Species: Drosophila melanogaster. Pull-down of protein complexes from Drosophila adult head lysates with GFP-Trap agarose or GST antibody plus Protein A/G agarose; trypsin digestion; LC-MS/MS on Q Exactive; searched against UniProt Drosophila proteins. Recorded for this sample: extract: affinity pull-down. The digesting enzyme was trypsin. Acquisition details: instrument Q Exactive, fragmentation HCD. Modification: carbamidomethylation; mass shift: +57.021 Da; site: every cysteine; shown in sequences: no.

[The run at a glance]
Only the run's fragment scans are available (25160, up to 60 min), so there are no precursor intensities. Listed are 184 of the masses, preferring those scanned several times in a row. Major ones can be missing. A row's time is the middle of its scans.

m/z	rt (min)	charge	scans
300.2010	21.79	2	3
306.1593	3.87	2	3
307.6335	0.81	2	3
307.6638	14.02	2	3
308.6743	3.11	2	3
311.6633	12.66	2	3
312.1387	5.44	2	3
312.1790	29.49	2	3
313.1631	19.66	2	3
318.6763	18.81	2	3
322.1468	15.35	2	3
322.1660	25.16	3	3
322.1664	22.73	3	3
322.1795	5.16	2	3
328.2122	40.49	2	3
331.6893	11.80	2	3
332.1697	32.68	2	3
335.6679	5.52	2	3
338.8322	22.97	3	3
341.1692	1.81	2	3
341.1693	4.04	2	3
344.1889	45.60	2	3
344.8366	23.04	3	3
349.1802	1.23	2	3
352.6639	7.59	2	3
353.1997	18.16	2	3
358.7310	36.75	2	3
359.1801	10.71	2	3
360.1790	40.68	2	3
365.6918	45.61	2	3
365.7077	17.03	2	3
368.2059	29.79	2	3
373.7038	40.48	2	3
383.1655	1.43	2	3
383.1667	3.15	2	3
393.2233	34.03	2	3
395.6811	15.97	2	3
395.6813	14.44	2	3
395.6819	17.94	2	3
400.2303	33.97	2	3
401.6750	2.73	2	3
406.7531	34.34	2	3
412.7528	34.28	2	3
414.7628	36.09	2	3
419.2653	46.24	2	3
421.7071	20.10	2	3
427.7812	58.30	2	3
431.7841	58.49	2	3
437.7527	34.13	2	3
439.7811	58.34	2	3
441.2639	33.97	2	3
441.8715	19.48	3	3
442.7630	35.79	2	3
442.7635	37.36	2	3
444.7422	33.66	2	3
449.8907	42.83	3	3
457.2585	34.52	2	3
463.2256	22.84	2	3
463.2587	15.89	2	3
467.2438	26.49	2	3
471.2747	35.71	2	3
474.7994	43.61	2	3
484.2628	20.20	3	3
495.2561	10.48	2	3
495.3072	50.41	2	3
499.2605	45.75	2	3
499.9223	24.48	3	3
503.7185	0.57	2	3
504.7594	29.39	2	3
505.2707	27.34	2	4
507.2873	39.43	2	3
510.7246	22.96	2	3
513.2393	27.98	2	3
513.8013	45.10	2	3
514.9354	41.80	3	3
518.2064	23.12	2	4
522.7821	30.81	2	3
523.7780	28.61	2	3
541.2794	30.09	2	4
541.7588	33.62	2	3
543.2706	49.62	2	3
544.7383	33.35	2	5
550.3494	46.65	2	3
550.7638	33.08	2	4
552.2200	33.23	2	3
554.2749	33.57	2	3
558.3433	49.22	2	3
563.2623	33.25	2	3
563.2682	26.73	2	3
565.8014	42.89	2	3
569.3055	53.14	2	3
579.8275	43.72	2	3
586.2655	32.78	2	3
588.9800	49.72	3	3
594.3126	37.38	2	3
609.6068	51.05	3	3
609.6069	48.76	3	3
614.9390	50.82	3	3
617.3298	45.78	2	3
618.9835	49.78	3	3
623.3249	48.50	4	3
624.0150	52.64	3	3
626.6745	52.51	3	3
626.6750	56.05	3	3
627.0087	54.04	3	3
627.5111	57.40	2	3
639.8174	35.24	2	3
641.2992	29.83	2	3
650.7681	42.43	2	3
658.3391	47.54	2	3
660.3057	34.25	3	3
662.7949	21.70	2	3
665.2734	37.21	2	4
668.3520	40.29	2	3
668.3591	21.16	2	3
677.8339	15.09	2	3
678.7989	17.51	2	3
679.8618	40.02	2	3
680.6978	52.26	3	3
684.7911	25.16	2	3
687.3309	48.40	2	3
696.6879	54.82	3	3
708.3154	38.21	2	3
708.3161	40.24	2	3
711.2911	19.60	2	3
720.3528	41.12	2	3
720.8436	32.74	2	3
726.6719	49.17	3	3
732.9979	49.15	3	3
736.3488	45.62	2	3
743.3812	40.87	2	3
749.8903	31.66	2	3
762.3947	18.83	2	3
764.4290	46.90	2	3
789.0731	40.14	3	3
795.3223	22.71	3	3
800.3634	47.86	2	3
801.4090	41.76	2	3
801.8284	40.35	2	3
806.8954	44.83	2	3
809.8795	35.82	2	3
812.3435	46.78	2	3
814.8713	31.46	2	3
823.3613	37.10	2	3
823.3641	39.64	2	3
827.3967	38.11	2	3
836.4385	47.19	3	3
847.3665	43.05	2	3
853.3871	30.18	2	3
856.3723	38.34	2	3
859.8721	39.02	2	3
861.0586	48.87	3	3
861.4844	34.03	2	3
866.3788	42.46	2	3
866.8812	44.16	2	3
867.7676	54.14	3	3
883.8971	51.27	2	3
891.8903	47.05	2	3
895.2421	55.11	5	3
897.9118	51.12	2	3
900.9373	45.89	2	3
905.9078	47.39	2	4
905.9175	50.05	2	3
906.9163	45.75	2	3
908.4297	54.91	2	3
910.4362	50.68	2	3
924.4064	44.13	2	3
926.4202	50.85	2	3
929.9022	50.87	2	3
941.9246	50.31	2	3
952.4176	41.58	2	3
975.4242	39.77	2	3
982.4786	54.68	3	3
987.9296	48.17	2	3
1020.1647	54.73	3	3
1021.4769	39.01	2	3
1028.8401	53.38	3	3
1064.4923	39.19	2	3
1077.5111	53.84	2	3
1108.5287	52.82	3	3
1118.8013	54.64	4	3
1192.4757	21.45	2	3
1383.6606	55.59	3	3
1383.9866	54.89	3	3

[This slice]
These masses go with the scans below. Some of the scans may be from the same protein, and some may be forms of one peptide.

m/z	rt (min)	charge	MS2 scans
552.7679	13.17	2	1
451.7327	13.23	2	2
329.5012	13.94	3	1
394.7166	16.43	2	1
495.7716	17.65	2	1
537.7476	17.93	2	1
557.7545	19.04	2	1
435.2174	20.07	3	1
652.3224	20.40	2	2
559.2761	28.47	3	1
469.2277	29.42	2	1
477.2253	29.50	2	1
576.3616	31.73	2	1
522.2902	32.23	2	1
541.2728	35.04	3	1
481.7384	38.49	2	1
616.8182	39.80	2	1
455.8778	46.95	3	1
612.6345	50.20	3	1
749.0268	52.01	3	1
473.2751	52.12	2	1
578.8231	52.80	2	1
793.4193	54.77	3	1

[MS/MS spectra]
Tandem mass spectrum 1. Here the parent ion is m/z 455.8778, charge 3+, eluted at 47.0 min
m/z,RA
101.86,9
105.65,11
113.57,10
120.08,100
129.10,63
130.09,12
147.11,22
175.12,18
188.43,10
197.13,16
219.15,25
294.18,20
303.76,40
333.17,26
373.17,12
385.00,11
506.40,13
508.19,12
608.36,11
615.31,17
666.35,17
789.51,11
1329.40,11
Proposed peptide: unknown

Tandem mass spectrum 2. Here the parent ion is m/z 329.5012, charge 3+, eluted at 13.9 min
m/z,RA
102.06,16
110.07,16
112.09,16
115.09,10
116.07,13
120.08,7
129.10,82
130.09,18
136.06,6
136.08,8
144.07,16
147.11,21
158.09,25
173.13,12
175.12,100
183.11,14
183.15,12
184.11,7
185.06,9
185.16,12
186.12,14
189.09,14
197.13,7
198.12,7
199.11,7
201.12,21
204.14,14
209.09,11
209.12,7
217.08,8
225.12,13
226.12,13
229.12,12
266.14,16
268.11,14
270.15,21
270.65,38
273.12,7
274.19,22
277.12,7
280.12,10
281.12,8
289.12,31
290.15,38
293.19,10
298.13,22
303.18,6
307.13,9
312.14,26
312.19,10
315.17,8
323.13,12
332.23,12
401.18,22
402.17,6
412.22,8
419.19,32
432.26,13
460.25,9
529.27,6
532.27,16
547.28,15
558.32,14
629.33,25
Proposed peptide: DNKPLEDR, 99%
Peak labels: 102.06 [Imm-E] | 112.09 [Imm-R-NH3] | 158.09 [y1-NH3] | 175.12 [y1] | 273.12 [y2-NH3] | 290.15 [y2] | 401.18 [y3-H2O] | 419.19 [y3] | 532.27 [y4] | 629.33 [y5]

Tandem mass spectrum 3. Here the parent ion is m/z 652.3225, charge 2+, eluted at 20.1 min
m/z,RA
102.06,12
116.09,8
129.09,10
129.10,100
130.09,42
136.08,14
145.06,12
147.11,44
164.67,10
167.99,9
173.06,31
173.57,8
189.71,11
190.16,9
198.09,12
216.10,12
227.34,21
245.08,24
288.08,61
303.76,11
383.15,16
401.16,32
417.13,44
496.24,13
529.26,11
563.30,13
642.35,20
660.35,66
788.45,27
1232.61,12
Proposed peptide: DGDEVKPSESIK, 99%
Peak labels: 102.06 [Imm-E] | 129.10 [y1-H2O] | 130.09 [y1-NH3] | 145.06 [a2] | 147.11 [y1] | 173.06 [b2] | 245.08 [int DE] | 288.08 [b3] | 401.16 [int GDEV] | 417.13 [b4] | 563.30 [y5] | 642.35 [y6-H2O] | 660.35 [y6] | 788.45 [y7]

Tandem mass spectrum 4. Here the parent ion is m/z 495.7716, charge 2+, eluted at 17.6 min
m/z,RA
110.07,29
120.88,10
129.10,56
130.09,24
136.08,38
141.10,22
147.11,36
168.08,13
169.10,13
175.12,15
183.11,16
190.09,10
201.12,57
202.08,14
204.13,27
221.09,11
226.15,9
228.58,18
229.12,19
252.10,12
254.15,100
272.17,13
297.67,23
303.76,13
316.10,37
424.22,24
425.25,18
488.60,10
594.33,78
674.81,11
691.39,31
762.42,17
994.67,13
Proposed peptide: EVAPPPQPR, 98%
Peak labels: 175.12 [y1] | 201.12 [a2] | 229.12 [b2] | 272.17 [y2] | 297.67 [y5++] | 594.33 [y5] | 691.39 [y6] | 762.42 [y7]

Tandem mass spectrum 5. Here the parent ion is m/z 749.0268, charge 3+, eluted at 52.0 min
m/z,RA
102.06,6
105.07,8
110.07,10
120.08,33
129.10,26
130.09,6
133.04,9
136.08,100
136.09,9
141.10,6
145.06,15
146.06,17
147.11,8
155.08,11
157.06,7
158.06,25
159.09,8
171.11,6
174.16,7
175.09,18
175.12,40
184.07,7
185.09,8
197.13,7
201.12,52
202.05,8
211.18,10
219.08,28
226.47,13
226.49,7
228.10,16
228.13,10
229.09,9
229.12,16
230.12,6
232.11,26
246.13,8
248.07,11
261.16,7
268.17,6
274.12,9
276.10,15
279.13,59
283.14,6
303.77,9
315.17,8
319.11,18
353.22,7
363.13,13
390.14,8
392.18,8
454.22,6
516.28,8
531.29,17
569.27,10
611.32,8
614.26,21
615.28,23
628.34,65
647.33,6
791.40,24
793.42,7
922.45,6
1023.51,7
Proposed peptide: DLYANIVMSGGTTMYPGIADR, 90%
Peak labels: 136.08 [Imm-Y] | 175.12 [y1] | 201.12 [a2] | 229.12 [b2] | 268.17 [int PGI] | 392.18 [b3] | 531.29 [y5] | 611.32 [y6-NH3] | 628.34 [y6] | 791.40 [y7] | 922.45 [y8]

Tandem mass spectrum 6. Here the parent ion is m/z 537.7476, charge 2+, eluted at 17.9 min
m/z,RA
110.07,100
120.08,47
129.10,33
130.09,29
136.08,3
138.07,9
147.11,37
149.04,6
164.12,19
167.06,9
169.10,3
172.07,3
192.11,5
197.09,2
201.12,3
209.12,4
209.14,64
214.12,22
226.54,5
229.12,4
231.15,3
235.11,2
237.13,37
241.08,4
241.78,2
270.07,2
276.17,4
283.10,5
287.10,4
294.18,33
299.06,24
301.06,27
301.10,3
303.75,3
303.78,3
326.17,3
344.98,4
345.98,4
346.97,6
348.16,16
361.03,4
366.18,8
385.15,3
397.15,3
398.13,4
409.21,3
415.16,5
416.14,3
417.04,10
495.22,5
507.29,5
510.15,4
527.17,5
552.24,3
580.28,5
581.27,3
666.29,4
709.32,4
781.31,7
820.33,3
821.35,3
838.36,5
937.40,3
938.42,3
Proposed peptide: HVEEGNDFK, 99%
Peak labels: 110.07 [Imm-H] | 120.08 [Imm-F] | 129.10 [y1-H2O] | 130.09 [y1-NH3] | 147.11 [y1] | 172.07 [int GN] | 201.12 [int VE-CO] | 209.14 [a2] | 229.12 [int VE] | 237.13 [b2] | 276.17 [y2-H2O] | 287.10 [int GND] | 294.18 [y2] | 348.16 [b3-H2O] | 366.18 [b3] | 409.21 [y3] | 416.14 [int EGND] | 495.22 [b4] | 552.24 [b5] | 580.28 [y5] | 666.29 [b6] | 709.32 [y6] | 781.31 [b7] | 838.36 [y7]

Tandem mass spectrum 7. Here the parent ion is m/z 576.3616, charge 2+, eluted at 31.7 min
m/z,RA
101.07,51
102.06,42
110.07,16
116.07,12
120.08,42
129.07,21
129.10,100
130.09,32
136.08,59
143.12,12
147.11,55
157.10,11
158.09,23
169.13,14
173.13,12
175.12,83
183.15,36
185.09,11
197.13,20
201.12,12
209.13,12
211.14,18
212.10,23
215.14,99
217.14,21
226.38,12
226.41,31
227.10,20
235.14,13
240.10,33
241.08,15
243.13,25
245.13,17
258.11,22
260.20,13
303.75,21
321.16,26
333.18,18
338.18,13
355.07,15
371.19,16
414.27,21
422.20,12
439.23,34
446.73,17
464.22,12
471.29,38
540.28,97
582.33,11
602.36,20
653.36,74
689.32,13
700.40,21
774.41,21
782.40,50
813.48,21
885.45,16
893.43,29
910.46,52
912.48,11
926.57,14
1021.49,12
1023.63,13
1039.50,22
Proposed peptide: KPILTQGPGLK, 90%
Peak labels: 101.07 [Imm-Q] | 129.10 [y1-H2O] | 130.09 [y1-NH3] | 147.11 [y1] | 209.13 [b2-NH3] | 260.20 [y2] | 414.27 [y4] | 471.29 [y5] | 582.33 [y6-NH3] | 700.40 [y7] | 813.48 [y8] | 926.57 [y9] | 1023.63 [y10]

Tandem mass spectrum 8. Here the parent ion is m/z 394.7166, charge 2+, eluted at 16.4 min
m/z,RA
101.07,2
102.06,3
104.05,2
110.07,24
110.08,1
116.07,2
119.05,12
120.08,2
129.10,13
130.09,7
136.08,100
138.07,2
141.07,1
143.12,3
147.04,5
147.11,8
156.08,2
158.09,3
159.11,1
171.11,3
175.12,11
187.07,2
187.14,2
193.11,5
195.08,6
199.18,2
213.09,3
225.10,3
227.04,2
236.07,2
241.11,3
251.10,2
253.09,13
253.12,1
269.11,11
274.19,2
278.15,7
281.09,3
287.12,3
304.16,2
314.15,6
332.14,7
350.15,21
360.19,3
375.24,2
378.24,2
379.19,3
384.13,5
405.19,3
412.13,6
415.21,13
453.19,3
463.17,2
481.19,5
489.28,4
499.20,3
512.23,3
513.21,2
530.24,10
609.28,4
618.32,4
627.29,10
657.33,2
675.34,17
Proposed peptide: LGEEKGR, 60%
Peak labels: 102.06 [Imm-E] | 143.12 [a2] | 158.09 [y1-NH3] | 171.11 [b2] | 175.12 [y1] | 489.28 [y4] | 618.32 [y5] | 657.33 [y6-H2O] | 675.34 [y6]

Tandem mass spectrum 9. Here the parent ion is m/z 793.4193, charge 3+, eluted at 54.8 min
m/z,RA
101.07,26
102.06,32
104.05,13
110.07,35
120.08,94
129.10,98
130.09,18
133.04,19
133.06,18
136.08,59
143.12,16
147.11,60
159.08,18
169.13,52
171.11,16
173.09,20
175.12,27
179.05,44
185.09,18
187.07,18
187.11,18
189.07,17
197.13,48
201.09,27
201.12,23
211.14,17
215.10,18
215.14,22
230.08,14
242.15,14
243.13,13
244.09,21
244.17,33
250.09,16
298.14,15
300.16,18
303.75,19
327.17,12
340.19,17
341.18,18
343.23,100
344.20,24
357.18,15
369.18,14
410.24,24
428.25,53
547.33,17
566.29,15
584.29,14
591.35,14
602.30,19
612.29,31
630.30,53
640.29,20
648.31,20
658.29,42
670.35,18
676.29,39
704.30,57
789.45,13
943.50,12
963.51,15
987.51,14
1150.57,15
Proposed peptide: ESKPVFVAELQDASSIEGFPVK at M+1, 85%
Peak labels: 101.07 [Imm-Q] | 102.06 [a1] | 120.08 [Imm-F] | 129.10 [y1-H2O] | 130.09 [y1-NH3] | 147.11 [y1] | 173.09 [b3++] | 300.16 [int VAE] | 327.17 [b3-H2O] | 343.23 [y3] | 344.20 [int PVF] | 357.18 [int LQD] | 547.33 [y5] | 566.29 [y11-H2O++] | 670.35 [b6-H2O] | 789.45 [y7] | 963.51 [y9] | 987.51 [b9]

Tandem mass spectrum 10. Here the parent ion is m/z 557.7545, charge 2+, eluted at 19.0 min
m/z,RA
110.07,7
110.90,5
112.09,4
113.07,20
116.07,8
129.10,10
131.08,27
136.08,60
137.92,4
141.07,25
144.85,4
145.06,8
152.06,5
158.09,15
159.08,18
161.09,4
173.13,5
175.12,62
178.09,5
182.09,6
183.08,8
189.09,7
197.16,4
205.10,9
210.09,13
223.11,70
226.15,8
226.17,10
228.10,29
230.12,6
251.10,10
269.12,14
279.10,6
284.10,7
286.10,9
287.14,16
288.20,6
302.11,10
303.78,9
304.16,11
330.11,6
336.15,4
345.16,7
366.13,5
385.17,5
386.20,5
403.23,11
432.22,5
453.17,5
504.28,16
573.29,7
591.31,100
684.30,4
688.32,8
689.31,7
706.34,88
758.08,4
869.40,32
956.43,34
Proposed peptide: GTSYDSTVER, 99%
Peak labels: 112.09 [Imm-R-NH3] | 131.08 [a2] | 136.08 [Imm-Y] | 141.07 [b2-H2O] | 158.09 [y1-NH3] | 159.08 [b2] | 161.09 [int TS-CO] | 175.12 [y1] | 189.09 [int TS] | 223.11 [int SY-CO] | 228.10 [b3-H2O] | 251.10 [int SY] | 279.10 [int YD] | 287.14 [y2-NH3] | 304.16 [y2] | 345.16 [y6-NH3++] | 366.13 [int SYD] | 386.20 [y3-NH3] | 403.23 [y3] | 504.28 [y4] | 573.29 [y5-H2O] | 591.31 [y5] | 689.31 [y6-NH3] | 706.34 [y6] | 869.40 [y7] | 956.43 [y8]

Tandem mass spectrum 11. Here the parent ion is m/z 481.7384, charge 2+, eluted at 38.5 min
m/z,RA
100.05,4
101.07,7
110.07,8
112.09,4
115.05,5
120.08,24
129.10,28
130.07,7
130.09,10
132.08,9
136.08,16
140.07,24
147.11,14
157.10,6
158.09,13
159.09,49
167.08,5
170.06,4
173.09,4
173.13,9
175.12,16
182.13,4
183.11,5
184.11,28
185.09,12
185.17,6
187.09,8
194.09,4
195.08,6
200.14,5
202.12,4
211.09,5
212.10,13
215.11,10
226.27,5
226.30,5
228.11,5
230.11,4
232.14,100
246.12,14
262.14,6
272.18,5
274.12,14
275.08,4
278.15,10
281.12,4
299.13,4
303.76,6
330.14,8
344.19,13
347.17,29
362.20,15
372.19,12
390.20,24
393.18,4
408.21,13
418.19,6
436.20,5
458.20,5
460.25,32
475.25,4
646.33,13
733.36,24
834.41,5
Proposed peptide: QTSWLDGR, 99%
Peak labels: 101.07 [a1] | 112.09 [Imm-R-NH3] | 158.09 [y1-NH3] | 159.09 [Imm-W] | 175.12 [y1] | 202.12 [a2] | 212.10 [b2-H2O] | 215.11 [y2-NH3] | 230.11 [b2] | 232.14 [y2] | 246.12 [int SW-CO] | 274.12 [int SW] | 299.13 [b3-H2O] | 330.14 [y3-NH3] | 347.17 [y3] | 460.25 [y4] | 646.33 [y5] | 733.36 [y6] | 834.41 [y7]

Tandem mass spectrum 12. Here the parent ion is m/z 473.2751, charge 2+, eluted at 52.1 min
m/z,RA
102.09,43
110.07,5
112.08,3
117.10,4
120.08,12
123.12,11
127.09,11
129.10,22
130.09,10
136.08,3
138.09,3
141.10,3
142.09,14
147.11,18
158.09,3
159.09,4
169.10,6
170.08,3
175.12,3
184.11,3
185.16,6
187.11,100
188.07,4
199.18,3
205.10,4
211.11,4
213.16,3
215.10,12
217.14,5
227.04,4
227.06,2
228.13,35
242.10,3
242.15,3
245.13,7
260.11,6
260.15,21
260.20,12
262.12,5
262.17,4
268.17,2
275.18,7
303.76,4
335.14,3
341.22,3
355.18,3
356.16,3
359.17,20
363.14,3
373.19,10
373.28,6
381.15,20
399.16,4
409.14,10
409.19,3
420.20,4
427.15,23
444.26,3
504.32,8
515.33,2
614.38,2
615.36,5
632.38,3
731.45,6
Proposed peptide: DVVQMLIK, 99%
Peak labels: 129.10 [y1-H2O] | 130.09 [y1-NH3] | 147.11 [y1] | 187.11 [a2] | 215.10 [b2] | 260.20 [y2] | 359.17 [int VQM] | 373.19 [int QML] | 373.28 [y3] | 504.32 [y4] | 615.36 [y5-NH3] | 632.38 [y5] | 731.45 [y6]

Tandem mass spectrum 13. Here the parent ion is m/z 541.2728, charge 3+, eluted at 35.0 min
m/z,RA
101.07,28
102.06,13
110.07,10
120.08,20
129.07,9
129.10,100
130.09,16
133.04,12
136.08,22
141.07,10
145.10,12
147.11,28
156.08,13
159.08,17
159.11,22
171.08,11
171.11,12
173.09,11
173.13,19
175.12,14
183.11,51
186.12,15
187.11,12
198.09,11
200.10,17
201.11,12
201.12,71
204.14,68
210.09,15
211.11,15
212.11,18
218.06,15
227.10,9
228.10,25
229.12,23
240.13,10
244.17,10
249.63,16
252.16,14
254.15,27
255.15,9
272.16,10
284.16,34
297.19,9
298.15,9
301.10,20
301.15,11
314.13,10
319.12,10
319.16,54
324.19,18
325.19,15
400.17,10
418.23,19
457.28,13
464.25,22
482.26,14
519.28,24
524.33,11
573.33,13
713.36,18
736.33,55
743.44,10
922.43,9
Proposed peptide: EVLGTAQSVGCTVDGK at M+1, 90%
Peak labels: 101.07 [Imm-Q] | 102.06 [a1] | 129.10 [y1-H2O] | 130.09 [y1-NH3] | 133.04 [Imm-C(cam)] | 147.11 [y1] | 186.12 [y2-H2O] | 187.11 [y2-NH3] | 201.11 [y4-NH3++] | 201.12 [a2] | 204.14 [y2] | 211.11 [b2-H2O] | 229.12 [b2] | 254.15 [int LGT-H2O] | 272.16 [int LGT] | 301.15 [y3-H2O] | 319.16 [y3] | 324.19 [b3-H2O] | 418.23 [y4] | 482.26 [b5-H2O] | 519.28 [y5] | 736.33 [y7] | 922.43 [y9]

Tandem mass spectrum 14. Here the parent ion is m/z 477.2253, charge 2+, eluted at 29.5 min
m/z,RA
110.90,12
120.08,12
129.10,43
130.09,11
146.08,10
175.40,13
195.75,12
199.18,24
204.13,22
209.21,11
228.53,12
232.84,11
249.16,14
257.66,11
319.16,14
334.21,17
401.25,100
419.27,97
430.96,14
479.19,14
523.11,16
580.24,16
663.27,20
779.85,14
Proposed peptide: LLM[Oxidation]TCDGK, 99%
Peak labels: 129.10 [y1-H2O] | 130.09 [y1-NH3] | 199.18 [a2] | 204.13 [y2] | 319.16 [y3] | 479.19 [y4] | 580.24 [y5]

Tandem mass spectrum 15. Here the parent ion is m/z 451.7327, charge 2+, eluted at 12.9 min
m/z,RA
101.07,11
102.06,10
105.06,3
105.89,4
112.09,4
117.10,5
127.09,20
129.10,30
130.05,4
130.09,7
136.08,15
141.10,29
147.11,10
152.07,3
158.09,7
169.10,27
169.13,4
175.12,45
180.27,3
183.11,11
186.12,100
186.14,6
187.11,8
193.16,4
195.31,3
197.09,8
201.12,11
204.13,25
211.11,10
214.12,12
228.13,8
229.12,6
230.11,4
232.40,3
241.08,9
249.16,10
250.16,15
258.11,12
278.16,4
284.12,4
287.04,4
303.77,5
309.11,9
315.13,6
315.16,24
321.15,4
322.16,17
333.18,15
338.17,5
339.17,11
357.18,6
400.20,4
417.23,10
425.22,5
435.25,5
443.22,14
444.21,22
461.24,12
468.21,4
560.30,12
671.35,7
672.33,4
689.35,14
Proposed peptide: NVEVQEGK, 99%
Peak labels: 101.07 [Imm-Q] | 102.06 [Imm-E] | 129.10 [y1-H2O] | 130.09 [y1-NH3] | 147.11 [y1] | 186.12 [a2] | 187.11 [y2-NH3] | 197.09 [b2-NH3] | 204.13 [y2] | 214.12 [b2] | 315.13 [int QEG] | 315.16 [a3] | 333.18 [y3] | 339.17 [int EVQ-H2O] | 357.18 [int EVQ] | 443.22 [y4-H2O] | 444.21 [y4-NH3] | 461.24 [y4] | 560.30 [y5] | 689.35 [y6]

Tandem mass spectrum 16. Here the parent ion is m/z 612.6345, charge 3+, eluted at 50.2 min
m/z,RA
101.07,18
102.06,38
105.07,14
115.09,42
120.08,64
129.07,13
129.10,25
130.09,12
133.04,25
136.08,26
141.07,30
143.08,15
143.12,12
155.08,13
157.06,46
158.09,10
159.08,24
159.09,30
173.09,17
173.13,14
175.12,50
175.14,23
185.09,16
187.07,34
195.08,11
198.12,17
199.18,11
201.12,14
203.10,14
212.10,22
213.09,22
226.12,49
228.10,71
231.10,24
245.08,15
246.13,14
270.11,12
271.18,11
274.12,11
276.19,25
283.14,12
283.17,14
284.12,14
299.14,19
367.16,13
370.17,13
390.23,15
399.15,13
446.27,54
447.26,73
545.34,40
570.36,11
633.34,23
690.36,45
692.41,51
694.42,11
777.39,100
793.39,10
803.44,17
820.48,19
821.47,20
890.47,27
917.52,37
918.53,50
Proposed peptide: ADETATEEAPQFVSALR at M+1, 90%
Peak labels: 101.07 [Imm-Q] | 102.06 [Imm-E] | 120.08 [Imm-F] | 158.09 [y1-NH3] | 159.08 [a2] | 175.12 [y1] | 187.07 [b2] | 271.18 [y2-NH3] | 399.15 [b4-H2O] | 446.27 [y4] | 545.34 [y5] | 692.41 [y6] | 803.44 [y7-NH3] | 917.52 [y8] | 918.53 [y8 iso1]

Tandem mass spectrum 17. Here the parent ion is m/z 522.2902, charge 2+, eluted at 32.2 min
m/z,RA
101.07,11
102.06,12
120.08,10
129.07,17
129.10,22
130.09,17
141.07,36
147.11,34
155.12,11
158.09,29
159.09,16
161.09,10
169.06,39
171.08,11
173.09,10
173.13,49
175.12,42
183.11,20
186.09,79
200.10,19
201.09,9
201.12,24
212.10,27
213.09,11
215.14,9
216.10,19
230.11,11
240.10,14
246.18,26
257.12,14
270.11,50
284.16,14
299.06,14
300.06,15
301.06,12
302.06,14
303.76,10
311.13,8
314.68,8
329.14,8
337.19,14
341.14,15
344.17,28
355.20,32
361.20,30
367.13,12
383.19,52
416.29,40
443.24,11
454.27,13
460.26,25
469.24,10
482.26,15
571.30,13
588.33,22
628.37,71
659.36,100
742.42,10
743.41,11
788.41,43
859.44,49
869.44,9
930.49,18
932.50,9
Proposed peptide: ISTNPDGLVK, 99%
Peak labels: 129.10 [y1-H2O] | 130.09 [y1-NH3] | 147.11 [y1] | 173.13 [a2] | 183.11 [b2-H2O] | 201.12 [b2] | 246.18 [y2] | 270.11 [int PDG] | 284.16 [b3-H2O] | 314.68 [y6++] | 383.19 [int PDGL] | 416.29 [y4] | 482.26 [int PDGLV] | 628.37 [y6] | 742.42 [y7] | 930.49 [y9]
Probable second peptide in the scan: ANAEAQVWR/2 at m/z 522.76, with 175.12 [y1] | 186.09 [b2] | 257.12 [b3] | 361.20 [y2] | 460.26 [y3] | 588.33 [y4] | 659.36 [y5] | 859.44 [y7]

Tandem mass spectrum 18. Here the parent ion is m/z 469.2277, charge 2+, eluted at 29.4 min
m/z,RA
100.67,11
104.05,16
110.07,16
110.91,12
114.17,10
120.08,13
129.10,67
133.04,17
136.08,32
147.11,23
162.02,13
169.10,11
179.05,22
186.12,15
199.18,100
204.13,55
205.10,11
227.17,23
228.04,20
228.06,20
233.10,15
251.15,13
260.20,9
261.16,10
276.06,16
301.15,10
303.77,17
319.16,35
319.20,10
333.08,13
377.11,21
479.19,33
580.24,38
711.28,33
Relative to scan 14, this peptide measures about 16.00 Da lighter. Recurring here: that scan's y2, y3, y4 and y5.
Proposed peptide: LLMTCDGK, 99%
Peak labels: 104.05 [Imm-M] | 129.10 [y1-H2O] | 133.04 [Imm-C(cam)] | 147.11 [y1] | 186.12 [y2-H2O] | 199.18 [a2] | 204.13 [y2] | 205.10 [int MT-CO] | 227.17 [b2] | 233.10 [int MT] | 276.06 [int CD] | 301.15 [y3-H2O] | 319.16 [y3] | 333.08 [int CDG] | 377.11 [int TCD] | 479.19 [y4] | 580.24 [y5] | 711.28 [y6]

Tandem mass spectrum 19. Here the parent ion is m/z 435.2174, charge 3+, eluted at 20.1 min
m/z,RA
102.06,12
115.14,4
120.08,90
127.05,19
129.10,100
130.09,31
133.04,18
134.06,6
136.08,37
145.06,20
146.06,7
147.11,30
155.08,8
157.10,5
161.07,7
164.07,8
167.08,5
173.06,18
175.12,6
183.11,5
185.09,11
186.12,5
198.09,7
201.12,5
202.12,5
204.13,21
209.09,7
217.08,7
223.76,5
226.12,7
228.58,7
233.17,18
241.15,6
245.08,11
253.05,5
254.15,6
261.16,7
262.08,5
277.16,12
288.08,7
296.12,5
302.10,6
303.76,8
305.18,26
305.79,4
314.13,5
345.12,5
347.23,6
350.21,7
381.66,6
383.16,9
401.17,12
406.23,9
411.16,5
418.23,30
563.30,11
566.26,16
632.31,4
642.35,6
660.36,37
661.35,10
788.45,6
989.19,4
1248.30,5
The same neutral mass as scan 3, in a different charge state and at about the same time. Recurring here: scan 3's b2, b3, y1, y5, y6 and y7.
Proposed peptide: DGDEVKPSESIK, 99%
Peak labels: 102.06 [Imm-E] | 129.10 [y1-H2O] | 130.09 [y1-NH3] | 145.06 [a2] | 147.11 [y1] | 173.06 [b2] | 288.08 [b3] | 302.10 [int GDE] | 314.13 [b6-NH3++] | 347.23 [y3] | 401.17 [int GDEV] | 563.30 [y5] | 642.35 [y6-H2O] | 660.36 [y6] | 788.45 [y7]

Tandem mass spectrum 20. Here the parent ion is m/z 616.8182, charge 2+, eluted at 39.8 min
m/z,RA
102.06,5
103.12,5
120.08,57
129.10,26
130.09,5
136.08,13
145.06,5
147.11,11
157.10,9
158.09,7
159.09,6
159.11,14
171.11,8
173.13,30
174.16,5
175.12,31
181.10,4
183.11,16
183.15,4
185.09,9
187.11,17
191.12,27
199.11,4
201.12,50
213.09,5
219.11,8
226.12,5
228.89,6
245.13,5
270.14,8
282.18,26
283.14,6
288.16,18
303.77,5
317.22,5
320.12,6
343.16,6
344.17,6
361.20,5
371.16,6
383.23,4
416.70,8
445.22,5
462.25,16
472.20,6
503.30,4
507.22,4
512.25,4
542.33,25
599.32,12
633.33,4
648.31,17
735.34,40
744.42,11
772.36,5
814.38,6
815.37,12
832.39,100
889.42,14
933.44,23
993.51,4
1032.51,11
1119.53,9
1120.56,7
Proposed peptide: LSVTPSGETWR, 99%
Peak labels: 102.06 [Imm-E] | 145.06 [int SG] | 157.10 [int PS-CO] | 158.09 [y1-NH3] | 159.09 [Imm-W] | 159.11 [int SV-CO] | 171.11 [int TP-CO] | 173.13 [a2] | 175.12 [y1] | 181.10 [int TP-H2O] | 183.11 [b2-H2O] | 185.09 [int PS] | 187.11 [int SV] | 199.11 [int TP] | 201.12 [b2] | 270.14 [int SVT-H2O] | 282.18 [b3-H2O] | 288.16 [int SVT] | 343.16 [int TPSG] | 344.17 [y2-NH3] | 361.20 [y2] | 371.16 [int PSGE] | 383.23 [b4-H2O] | 416.70 [y7++] | 445.22 [y3-NH3] | 462.25 [y3] | 472.20 [int PSGET] | 648.31 [y5] | 735.34 [y6] | 814.38 [y7-H2O] | 815.37 [y7-NH3] | 832.39 [y7] | 933.44 [y8] | 1032.51 [y9]

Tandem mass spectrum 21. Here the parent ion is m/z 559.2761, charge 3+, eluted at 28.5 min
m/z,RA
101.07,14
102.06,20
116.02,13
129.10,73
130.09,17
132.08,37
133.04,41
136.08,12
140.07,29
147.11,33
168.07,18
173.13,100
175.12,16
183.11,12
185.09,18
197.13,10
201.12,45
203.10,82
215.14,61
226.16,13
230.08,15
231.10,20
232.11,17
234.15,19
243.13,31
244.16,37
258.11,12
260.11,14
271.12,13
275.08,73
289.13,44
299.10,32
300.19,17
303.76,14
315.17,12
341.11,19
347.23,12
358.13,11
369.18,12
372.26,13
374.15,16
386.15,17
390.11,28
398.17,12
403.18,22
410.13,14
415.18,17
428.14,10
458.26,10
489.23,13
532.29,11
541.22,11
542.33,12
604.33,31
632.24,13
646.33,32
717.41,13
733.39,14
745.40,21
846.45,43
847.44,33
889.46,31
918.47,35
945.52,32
Proposed peptide: LEDNCVVTVNCKPK, 99%
Peak labels: 102.06 [Imm-E] | 129.10 [y1-H2O] | 130.09 [y1-NH3] | 133.04 [Imm-C(cam)] | 147.11 [y1] | 215.14 [a2] | 226.16 [y2-H2O] | 243.13 [b2] | 244.16 [y2] | 300.19 [int VVT] | 315.17 [int TVN] | 372.26 [y3] | 374.15 [int NCV] | 390.11 [int DNC] | 532.29 [y4] | 632.24 [b5] | 646.33 [y5] | 745.40 [y6] | 846.45 [y7] | 945.52 [y8]

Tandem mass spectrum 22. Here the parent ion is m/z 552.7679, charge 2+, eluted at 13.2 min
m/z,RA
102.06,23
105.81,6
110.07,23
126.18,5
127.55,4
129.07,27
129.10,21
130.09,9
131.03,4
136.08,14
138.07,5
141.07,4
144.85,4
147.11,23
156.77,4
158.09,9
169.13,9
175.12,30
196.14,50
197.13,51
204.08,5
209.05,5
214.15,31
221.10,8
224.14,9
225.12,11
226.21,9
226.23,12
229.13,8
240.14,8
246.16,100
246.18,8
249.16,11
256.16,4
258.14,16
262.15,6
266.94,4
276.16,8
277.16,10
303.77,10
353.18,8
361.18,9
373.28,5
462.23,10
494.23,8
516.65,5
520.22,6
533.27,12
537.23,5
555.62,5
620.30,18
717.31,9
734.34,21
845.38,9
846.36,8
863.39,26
Proposed peptide: QIENSATDAR, 99%
Peak labels: 102.06 [Imm-E] | 158.09 [y1-NH3] | 175.12 [y1] | 214.15 [a2] | 224.14 [b2-H2O] | 225.12 [b2-NH3] | 229.13 [y2-NH3] | 246.16 [y2] | 353.18 [b3-H2O] | 361.18 [y3] | 462.23 [y4] | 533.27 [y5] | 620.30 [y6] | 717.31 [y7-NH3] | 734.34 [y7] | 845.38 [y8-H2O] | 846.36 [y8-NH3] | 863.39 [y8]

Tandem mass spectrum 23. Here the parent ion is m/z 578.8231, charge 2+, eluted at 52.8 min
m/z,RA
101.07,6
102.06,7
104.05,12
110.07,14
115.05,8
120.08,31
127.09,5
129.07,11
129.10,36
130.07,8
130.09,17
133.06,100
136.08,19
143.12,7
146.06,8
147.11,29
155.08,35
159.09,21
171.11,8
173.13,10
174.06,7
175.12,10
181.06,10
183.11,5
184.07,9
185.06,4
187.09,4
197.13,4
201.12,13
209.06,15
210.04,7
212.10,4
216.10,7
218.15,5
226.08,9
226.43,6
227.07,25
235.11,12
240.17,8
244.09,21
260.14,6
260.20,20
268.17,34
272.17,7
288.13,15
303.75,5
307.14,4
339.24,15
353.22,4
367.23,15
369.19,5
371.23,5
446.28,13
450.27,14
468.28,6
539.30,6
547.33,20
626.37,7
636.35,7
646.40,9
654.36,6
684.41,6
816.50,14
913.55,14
Proposed peptide: DQPGLVTWLK, 99%
Peak labels: 101.07 [Imm-Q] | 129.10 [y1-H2O] | 130.09 [y1-NH3] | 147.11 [y1] | 159.09 [Imm-W] | 216.10 [a2] | 226.08 [b2-H2O] | 227.07 [b2-NH3] | 244.09 [b2] | 260.20 [y2] | 268.17 [int PGL] | 367.23 [int PGLV] | 371.23 [int GLVT] | 446.28 [y3] | 468.28 [int PGLVT] | 547.33 [y4] | 646.40 [y5] | 654.36 [int PGLVTW] | 816.50 [y7] | 913.55 [y8]

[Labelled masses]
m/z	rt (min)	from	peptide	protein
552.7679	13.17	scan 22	QIENSATDAR	Peptidyl-prolyl cis-trans isomerase (Q9W227)
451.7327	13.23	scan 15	NVEVQEGK	Obsc
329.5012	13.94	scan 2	DNKPLEDR	Obsc
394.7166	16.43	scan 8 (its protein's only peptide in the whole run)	LGEEKGR (uncertain)	Oseg1, if the peptide is right (rests on one peptide)
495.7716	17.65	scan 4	EVAPPPQPR	Obsc
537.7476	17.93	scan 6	HVEEGNDFK	Obsc
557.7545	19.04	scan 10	GTSYDSTVER	Obsc
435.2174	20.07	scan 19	DGDEVKPSESIK	Obsc
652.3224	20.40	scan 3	DGDEVKPSESIK	Obsc
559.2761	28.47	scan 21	LEDNCVVTVNCKPK	Obsc
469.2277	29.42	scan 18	LLMTCDGK	Obsc
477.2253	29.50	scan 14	LLM[Oxidation]TCDGK	Obsc
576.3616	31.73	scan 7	KPILTQGPGLK	Obsc
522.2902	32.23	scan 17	ISTNPDGLVK	Obsc
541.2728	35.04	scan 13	EVLGTAQSVGCTVDGK at M+1	RpL12
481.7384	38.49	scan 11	QTSWLDGR	Peptidyl-prolyl cis-trans isomerase (Q9W227)
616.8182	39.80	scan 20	LSVTPSGETWR	Ilk
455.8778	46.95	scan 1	unlabelled	-
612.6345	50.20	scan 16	ADETATEEAPQFVSALR at M+1	Obsc
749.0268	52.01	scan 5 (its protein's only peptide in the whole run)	DLYANIVMSGGTTMYPGIADR	Act87E (or a close relative) (rests on one peptide)
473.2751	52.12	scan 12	DVVQMLIK	Ilk
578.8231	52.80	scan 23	DQPGLVTWLK	Obsc
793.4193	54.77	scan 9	ESKPVFVAELQDASSIEGFPVK at M+1	Obsc

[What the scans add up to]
- Scans 2, 3, 4, 6, 7, 9, 10, 14, 15, 16, 17, 18, 19, 21 and 23: 13 peptides of Protein Obscurin (Obsc, A8DYP0). These scans cover residues 546-554, 934-943, 1042-1059, 1649-1657, 1682-1695, 1702-1709, 1913-1923, 2257-2278, 2412-2433, 2510-2526 and 2565-2572 of its 4218 residues.
- Scans 11 and 22: 2 peptides of Peptidyl-prolyl cis-trans isomerase (Dmel\CG2852, Q9W227). These scans cover residues 143-150 and 166-175 of its 205 residues.
- Scans 12 and 20: 2 peptides of Integrin-linked kinase (Ilk, Q9NHC7). These scans cover residues 81-88 and 198-208 of its 448 residues.